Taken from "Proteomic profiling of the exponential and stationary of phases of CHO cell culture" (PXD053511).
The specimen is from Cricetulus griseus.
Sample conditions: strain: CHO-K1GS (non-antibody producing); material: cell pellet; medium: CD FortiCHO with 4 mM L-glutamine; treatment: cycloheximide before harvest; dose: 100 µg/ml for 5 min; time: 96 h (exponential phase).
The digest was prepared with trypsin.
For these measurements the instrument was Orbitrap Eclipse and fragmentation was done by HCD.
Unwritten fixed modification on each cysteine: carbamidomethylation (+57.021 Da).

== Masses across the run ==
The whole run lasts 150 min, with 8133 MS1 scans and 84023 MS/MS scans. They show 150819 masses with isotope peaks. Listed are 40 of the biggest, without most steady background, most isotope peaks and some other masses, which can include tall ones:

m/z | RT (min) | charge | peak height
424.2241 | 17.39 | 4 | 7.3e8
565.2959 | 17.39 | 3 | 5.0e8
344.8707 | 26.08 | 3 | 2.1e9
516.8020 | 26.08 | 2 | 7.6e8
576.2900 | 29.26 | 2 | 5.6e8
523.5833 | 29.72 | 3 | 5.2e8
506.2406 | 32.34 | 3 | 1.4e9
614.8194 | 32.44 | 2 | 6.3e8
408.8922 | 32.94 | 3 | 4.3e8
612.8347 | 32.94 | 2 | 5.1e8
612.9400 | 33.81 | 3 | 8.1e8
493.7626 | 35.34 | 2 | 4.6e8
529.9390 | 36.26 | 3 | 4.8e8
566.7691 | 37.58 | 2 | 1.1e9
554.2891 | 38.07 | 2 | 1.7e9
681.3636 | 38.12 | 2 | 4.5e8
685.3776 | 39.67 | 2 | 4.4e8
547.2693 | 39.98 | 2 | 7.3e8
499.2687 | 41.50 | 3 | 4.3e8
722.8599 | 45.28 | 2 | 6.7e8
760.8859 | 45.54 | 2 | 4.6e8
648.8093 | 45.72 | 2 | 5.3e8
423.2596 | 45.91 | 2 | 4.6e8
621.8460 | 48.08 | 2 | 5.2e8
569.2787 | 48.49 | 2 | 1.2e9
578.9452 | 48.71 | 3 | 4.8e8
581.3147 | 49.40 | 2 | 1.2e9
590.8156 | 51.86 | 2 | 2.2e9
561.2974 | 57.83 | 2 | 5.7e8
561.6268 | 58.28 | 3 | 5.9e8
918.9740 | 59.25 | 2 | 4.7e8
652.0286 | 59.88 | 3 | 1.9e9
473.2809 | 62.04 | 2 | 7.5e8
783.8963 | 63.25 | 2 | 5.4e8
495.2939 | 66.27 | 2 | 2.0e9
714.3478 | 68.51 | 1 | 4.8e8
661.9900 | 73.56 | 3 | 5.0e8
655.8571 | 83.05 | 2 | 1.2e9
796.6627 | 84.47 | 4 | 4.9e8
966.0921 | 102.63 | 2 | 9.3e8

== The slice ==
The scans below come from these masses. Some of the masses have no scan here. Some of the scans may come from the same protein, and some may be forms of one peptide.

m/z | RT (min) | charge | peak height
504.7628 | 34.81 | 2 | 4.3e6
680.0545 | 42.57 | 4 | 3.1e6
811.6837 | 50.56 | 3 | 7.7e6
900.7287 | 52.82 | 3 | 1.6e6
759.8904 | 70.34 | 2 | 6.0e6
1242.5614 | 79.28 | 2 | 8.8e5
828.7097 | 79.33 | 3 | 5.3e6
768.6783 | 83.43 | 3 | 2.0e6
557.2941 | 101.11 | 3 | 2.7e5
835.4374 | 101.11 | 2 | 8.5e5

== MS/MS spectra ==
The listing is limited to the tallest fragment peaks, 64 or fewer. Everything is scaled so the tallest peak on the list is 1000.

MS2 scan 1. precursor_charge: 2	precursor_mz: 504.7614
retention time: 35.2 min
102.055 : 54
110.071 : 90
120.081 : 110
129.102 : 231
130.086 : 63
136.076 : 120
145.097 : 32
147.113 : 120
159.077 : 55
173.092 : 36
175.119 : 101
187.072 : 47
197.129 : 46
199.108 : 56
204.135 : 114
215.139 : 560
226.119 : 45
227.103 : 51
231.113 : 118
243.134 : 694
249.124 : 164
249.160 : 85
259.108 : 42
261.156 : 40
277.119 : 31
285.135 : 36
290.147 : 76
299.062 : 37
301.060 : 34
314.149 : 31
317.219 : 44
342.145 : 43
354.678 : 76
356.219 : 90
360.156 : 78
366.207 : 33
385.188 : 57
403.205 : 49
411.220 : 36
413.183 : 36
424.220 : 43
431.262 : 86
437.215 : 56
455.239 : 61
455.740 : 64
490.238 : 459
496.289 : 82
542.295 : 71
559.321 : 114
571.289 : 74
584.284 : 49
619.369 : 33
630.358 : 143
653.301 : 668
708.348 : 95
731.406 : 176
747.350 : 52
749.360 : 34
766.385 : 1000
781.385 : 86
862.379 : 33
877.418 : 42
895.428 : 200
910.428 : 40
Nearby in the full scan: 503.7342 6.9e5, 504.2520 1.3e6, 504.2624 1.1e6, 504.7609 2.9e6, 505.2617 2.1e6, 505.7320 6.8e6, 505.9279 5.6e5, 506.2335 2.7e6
Identified fragments: {"766.385": "y6", "243.134": "b2", "653.301": "y5", "215.139": "a2", "490.238": "y4", "895.428": "y7", "136.076": "imm Y", "175.119": "y1", "356.219": "b3", "102.055": "imm E", "403.205": "y3", "877.418": "y7-H2O", "749.360": "y6-NH3"}
Peptide: LELYSNNR (0.99)
Probably mixed in: EFTAQNLGK (2+), giving y1 147.113, y2 204.135, b2 277.119, y3 317.219, y4 431.262, y5 559.321, y6 630.358, y7 731.406

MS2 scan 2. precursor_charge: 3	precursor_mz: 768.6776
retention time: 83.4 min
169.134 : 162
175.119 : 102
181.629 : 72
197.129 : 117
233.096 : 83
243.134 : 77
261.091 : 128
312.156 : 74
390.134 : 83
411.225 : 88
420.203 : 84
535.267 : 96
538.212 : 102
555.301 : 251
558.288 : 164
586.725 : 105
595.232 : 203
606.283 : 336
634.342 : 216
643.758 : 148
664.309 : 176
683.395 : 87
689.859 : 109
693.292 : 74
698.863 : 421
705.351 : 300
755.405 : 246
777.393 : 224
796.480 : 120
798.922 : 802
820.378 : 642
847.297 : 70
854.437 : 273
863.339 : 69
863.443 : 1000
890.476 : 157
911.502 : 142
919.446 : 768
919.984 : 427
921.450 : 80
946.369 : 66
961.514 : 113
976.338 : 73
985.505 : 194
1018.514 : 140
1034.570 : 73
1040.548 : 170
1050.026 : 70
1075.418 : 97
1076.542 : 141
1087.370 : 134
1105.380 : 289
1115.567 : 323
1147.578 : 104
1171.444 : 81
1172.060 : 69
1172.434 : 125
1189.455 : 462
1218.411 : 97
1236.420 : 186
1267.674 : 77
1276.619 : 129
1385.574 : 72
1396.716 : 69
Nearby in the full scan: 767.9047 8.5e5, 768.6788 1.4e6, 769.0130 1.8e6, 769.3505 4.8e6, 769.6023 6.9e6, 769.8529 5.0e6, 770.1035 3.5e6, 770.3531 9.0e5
Identified fragments: {"919.446": "y7", "820.378": "y6", "1189.455": "b10", "606.283": "y4", "1115.567": "y9", "705.351": "y5", "595.232": "b10++", "558.288": "y9++", "643.758": "b11++", "1018.514": "y8", "1172.434": "b10-NH3", "175.119": "y1", "411.225": "DPVV internal", "420.203": "y3", "1171.444": "b10-H2O", "693.292": "b12++", "312.156": "DPV internal", "1385.574": "b12", "946.369": "b8"}
Peptide: NPDFHGYDQDPVVDVWNMR (0.99)
Probably mixed in: ATEDGEEDEEMIESIENLEDLKGHSVR (4+), giving y5 555.301, y6 683.395, y7 796.480, b8 847.297, y8 911.502, b9 976.338, y9 1040.548, b10 1105.380, b11 1236.420, y11 1267.674, y12 1396.716

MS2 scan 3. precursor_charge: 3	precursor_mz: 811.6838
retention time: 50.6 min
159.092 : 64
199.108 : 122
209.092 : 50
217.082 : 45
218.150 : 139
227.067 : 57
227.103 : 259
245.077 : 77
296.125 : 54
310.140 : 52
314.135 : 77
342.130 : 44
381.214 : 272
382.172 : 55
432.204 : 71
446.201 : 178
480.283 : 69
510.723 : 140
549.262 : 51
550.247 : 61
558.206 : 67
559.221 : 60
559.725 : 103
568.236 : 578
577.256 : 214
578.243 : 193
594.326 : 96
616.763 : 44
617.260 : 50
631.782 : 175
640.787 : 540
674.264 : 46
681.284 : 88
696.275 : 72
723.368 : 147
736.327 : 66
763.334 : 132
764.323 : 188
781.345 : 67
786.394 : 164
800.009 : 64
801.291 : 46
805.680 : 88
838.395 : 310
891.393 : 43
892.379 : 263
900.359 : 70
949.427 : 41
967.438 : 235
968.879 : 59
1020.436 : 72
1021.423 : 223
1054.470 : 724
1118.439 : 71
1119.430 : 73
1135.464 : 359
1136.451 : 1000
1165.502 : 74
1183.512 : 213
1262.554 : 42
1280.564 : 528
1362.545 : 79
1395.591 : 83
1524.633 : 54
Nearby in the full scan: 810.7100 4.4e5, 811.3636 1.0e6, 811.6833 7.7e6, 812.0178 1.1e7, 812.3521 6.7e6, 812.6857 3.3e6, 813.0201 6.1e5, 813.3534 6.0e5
Identified fragments: {"1136.451": "b9-NH3", "1054.470": "y9", "568.236": "b9-H2O++", "640.787": "y11++", "1280.564": "y11", "1135.464": "b9-H2O", "838.395": "y7", "381.214": "y3", "892.379": "b7-NH3", "227.103": "PE internal", "967.438": "y8", "1021.423": "b8-NH3", "577.256": "b5-H2O", "1183.512": "y10", "578.243": "b5-NH3", "764.323": "b6-NH3", "446.201": "b7-H2O++", "631.782": "y11-H2O++", "723.368": "y6", "510.723": "b8-H2O++", "218.150": "y2", "763.334": "b6-H2O", "199.108": "PT internal", "594.326": "y5", "805.680": "prec-H2O+++", "681.284": "b11-H2O++", "1395.591": "y12", "1362.545": "b11-NH3", "314.135": "PES internal", "245.077": "ED internal", "1165.502": "y10-H2O", "1020.436": "b8-H2O", "480.283": "y4", "558.206": "PESED internal", "781.345": "b6", "159.092": "imm W", "968.879": "b16-NH3++", "227.067": "ED-H2O internal", "382.172": "b6-H2O++", "296.125": "PES-H2O internal", "1524.633": "y13", "310.140": "b3-NH3", "209.092": "b2-NH3", "617.260": "b10-NH3++", "217.082": "ES internal", "616.763": "b10-H2O++", "342.130": "EDP internal", "891.393": "b7-H2O", "1262.554": "y11-H2O", "949.427": "y8-H2O"}
Peptide: QPTMHWQEDPESEDENVYAK (0.99)

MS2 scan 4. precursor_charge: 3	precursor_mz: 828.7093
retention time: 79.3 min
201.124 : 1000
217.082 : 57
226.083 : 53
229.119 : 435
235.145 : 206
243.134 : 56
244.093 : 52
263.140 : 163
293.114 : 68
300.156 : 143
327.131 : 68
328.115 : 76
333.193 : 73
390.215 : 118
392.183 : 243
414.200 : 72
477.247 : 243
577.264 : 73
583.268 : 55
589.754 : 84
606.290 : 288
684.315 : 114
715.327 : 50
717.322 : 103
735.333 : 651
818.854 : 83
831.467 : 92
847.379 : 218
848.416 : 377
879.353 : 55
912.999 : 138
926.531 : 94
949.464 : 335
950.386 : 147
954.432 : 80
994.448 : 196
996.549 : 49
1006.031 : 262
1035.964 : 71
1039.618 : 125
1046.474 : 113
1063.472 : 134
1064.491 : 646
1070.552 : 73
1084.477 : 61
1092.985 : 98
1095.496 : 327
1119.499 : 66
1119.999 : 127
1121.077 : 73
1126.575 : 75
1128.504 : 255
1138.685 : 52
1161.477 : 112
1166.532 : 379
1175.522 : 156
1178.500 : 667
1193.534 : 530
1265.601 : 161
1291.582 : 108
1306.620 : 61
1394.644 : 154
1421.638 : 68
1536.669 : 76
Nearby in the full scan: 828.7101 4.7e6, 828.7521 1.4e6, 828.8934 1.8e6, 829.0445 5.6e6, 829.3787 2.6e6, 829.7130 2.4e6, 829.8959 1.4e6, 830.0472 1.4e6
Identified fragments: {"201.124": "a2", "1178.500": "b10", "735.333": "y6", "1064.491": "y9", "1193.534": "y10", "229.119": "b2", "848.416": "y7", "949.464": "y8", "606.290": "y5", "1128.504": "y19++", "477.247": "y4", "1175.522": "y10-H2O", "300.156": "b3", "1063.472": "b9", "1119.999": "y19-NH3++", "390.215": "y3", "1046.474": "y9-H2O", "1161.477": "b10-NH3", "1291.582": "b11", "717.322": "y6-H2O", "1092.985": "y18++", "589.754": "b10++", "818.854": "b14++", "954.432": "y16++", "1536.669": "y13", "577.264": "b5", "333.193": "y2", "414.200": "b4", "1035.964": "y17++", "1421.638": "y12", "1119.499": "y19-H2O++", "1084.477": "y18-NH3++", "1306.620": "y11", "217.082": "DT internal", "243.134": "IE internal"}
Peptide: DIANYNKEDDIEDTLEESGWK (0.99)

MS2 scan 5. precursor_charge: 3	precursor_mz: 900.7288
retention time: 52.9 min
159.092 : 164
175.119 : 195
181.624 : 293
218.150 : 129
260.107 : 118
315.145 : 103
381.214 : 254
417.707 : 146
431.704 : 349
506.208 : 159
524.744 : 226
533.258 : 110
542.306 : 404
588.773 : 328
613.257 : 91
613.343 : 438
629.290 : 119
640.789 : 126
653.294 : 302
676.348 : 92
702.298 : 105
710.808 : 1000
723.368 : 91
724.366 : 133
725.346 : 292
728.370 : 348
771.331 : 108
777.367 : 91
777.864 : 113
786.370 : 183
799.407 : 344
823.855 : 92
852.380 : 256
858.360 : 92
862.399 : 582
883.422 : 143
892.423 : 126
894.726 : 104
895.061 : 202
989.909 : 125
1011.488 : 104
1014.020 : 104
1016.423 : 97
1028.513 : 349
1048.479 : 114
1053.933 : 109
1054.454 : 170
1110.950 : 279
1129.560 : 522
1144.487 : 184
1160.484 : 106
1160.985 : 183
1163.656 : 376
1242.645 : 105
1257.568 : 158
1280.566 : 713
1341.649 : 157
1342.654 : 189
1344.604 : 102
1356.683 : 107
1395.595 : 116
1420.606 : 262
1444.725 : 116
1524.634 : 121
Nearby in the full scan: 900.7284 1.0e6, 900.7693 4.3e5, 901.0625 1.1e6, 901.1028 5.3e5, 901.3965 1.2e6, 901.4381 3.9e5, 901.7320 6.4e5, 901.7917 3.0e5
Relative to scan 3, this peptide measures about 267.13 Da heavier. Recurring here: scan 3's y2, y3, y6, y11, y11++, y12 and y13. Moved by the same mass: that scan's b6 to 1048.479 (b8 here).
Identified fragments: {"710.808": "b11++", "1280.566": "y11", "862.399": "b7", "431.704": "b7++", "588.773": "b9++", "653.294": "b10++", "725.346": "b6", "1110.950": "b18++", "1420.606": "b11", "381.214": "y3", "524.744": "b8++", "895.061": "prec-H2O+++ isotope", "1144.487": "y19-NH3++", "1160.985": "b19++ isotope", "159.092": "imm W", "218.150": "y2", "640.789": "y11++", "1524.634": "y13", "1395.595": "y12", "1048.479": "b8", "1053.933": "b17++", "1160.484": "b19++", "702.298": "b11-NH3++", "894.726": "prec-H2O+++", "315.145": "WQ internal", "858.360": "b14-H2O++", "823.855": "b13++", "723.368": "y6"}
Peptide: (-17.03)-QRQPTMHWQEDPESEDENVYAK (0.99)

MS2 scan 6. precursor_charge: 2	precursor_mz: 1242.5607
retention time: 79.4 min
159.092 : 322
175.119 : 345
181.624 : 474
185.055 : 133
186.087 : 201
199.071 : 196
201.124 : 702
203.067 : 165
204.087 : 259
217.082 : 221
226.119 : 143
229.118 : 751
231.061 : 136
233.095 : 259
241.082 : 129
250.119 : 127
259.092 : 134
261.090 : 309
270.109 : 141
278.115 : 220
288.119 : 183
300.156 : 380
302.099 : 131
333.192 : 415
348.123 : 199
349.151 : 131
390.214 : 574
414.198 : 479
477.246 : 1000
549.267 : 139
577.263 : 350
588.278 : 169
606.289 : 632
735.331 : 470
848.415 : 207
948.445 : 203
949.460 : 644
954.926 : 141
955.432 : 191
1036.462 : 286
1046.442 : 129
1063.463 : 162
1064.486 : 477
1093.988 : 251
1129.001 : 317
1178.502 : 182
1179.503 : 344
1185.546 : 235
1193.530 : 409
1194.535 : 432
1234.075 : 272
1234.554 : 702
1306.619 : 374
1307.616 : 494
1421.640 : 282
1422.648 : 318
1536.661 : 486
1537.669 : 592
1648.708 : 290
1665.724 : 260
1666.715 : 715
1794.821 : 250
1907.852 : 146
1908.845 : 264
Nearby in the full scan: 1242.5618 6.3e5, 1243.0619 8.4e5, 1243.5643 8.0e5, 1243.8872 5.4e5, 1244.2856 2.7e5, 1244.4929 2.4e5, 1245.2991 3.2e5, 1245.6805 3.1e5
Same neutral mass as scan 4, at another charge and at about the same time. The peaks in common include scan 4's y6, y7, y8, y9, y10, y11, y12 and y13.
Identified fragments: {"477.246": "y4", "229.118": "b2", "201.124": "a2", "949.460": "y8", "606.289": "y5", "1537.669": "y13 isotope", "390.214": "y3", "1307.616": "y11 isotope", "1536.661": "y13", "414.198": "b4", "1064.486": "y9", "735.331": "y6", "1194.535": "y10 isotope", "333.192": "y2", "1193.530": "y10", "300.156": "b3", "1306.619": "y11", "577.263": "b5", "159.092": "imm W", "1422.648": "y12 isotope", "1421.640": "y12", "1908.845": "y16 isotope", "1665.724": "y14", "217.082": "DT internal", "278.115": "NY internal", "848.415": "y7", "948.445": "b8", "186.087": "AN internal", "199.071": "DT-H2O internal", "1178.502": "b10", "588.278": "y5-H2O", "203.067": "DD-CO internal", "1063.463": "b9", "1907.852": "y16", "549.267": "a5", "231.061": "DD internal", "259.092": "EE internal", "349.151": "ANY internal", "1046.442": "b9-NH3", "241.082": "EE-H2O internal", "250.119": "NY-CO internal"}
Peptide: DIANYNKEDDIEDTLEESGWK (0.99)

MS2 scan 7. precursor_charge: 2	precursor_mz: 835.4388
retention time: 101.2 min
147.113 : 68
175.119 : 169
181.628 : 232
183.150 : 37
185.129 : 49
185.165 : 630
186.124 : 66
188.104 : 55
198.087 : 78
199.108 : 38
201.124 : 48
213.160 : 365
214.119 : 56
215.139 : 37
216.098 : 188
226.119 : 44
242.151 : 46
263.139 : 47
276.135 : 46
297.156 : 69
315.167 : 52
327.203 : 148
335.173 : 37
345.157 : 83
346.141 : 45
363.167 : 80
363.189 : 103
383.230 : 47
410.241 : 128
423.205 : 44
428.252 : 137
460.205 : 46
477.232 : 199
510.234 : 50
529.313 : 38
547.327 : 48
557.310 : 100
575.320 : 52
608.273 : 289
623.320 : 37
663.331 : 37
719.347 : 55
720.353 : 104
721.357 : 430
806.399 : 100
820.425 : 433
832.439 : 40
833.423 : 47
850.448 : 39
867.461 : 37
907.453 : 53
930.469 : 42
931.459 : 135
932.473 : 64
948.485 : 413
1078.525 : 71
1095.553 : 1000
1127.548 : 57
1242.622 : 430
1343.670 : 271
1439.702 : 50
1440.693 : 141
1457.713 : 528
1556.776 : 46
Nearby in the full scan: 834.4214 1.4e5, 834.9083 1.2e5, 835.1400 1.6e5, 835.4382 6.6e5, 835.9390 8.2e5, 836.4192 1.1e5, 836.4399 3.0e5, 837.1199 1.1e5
Identified fragments: {"1095.553": "y9", "185.165": "a2", "1457.713": "y12", "820.425": "y7", "721.357": "y6", "1242.622": "y10", "948.485": "y8", "213.160": "b2", "608.273": "y5", "1343.670": "y11", "477.232": "y4", "216.098": "NT internal", "327.203": "b3", "1440.693": "y12-NH3", "428.252": "b4", "931.459": "y8-NH3", "410.241": "b4-H2O", "720.353": "y12-H2O++", "363.189": "y3", "557.310": "b5-H2O", "345.157": "NTF-H2O internal", "363.167": "NTF internal", "198.087": "NT-H2O internal", "1078.525": "y9-NH3", "297.156": "VNT-H2O internal", "147.113": "y1", "186.124": "VN-CO internal", "214.119": "VN internal", "188.104": "NT-CO internal", "315.167": "VNT internal", "575.320": "b5", "510.234": "NTFF internal", "1439.702": "y12-H2O", "547.327": "a5", "833.423": "b7-NH3", "460.205": "y4-NH3", "1556.776": "y13", "276.135": "FQ internal", "423.205": "FFQ internal", "930.469": "y8-H2O", "832.439": "b7-H2O", "850.448": "b7", "663.331": "y11-H2O++"}
Peptide: IVNTFFQVLMNSEK (0.99)

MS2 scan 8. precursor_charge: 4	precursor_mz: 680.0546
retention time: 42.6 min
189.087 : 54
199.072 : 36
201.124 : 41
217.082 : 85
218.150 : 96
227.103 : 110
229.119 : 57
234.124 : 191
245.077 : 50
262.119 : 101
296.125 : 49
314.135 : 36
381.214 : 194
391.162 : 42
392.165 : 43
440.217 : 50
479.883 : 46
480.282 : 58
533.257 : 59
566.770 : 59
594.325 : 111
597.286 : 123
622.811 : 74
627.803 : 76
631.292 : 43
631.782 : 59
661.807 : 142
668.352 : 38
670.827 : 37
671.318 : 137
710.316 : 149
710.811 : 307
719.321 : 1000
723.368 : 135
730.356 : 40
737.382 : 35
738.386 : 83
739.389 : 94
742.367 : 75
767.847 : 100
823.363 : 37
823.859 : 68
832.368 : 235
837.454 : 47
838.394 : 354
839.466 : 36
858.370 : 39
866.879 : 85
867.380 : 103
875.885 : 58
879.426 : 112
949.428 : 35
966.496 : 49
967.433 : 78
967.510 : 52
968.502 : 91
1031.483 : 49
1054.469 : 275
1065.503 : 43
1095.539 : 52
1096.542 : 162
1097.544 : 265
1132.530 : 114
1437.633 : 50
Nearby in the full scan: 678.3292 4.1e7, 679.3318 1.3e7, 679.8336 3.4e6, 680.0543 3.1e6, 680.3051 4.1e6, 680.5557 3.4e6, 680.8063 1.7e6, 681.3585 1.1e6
Relative to scan 5, this peptide measures about 17.02 Da heavier. The peaks in common include scan 5's y2, y3 and y6. Moved by the same mass, divided by the ion's charge: scan 5's b6 to 742.367, b7 to 879.426, b7++ to 440.217, b8 to 1065.503, b8++ to 533.257.
Identified fragments: {"719.321": "b11++", "838.394": "y7", "710.811": "b11-NH3++", "1054.469": "y9", "832.368": "b13++", "381.214": "y3", "710.316": "b11-H2O++", "661.807": "b10++", "723.368": "y6", "597.286": "b9++", "879.426": "b7", "594.325": "y5", "227.103": "PE internal", "867.380": "b14-H2O++ isotope", "767.847": "b12++", "218.150": "y2", "866.879": "b14-H2O++", "217.082": "ES internal", "967.433": "y8", "742.367": "b6", "823.859": "b13-NH3++", "631.782": "y11-H2O++", "533.257": "b8++", "875.885": "b14++", "480.282": "y4", "189.087": "ES-CO internal", "245.077": "ED internal", "1437.633": "b11", "440.217": "b7++", "296.125": "PES-H2O internal", "479.883": "b11+++", "1065.503": "b8", "201.124": "y2-NH3", "823.363": "b13-H2O++", "314.135": "PES internal", "199.072": "ES-H2O internal", "949.428": "y8-H2O"}
Peptide: QRQPTMHWQEDPESEDENVYAK (0.98)

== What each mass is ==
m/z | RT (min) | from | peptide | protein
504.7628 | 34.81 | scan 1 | LELYSNNR | Tm9sf4
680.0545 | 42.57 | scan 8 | QRQPTMHWQEDPESEDENVYAK | NDUFB11
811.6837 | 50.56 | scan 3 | QPTMHWQEDPESEDENVYAK | NDUFB11
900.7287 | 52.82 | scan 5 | (-17.03)-QRQPTMHWQEDPESEDENVYAK | NDUFB11
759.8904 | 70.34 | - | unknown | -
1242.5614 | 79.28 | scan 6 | DIANYNKEDDIEDTLEESGWK | Tm9sf4
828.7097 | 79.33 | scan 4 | DIANYNKEDDIEDTLEESGWK | Tm9sf4
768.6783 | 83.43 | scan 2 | NPDFHGYDQDPVVDVWNMR | NDUFB11
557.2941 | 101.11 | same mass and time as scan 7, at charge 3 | IVNTFFQVLMNSEK | a variant or close relative of Tm9sf4
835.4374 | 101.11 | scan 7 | IVNTFFQVLMNSEK | a variant or close relative of Tm9sf4

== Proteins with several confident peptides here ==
- Scans 1, 4, 6 and 7: 3 peptides of Transmembrane 9 superfamily member (Tm9sf4, A0A9J7G615) or of its close relatives.
- Scans 2, 3, 5 and 8: 3 peptides of NADH dehydrogenase [ubiquinone] 1 beta subcomplex subunit 11, mitochondrial (NDUFB11, Q6DQX6). These scans cover residues 46-86 of its 151 residues.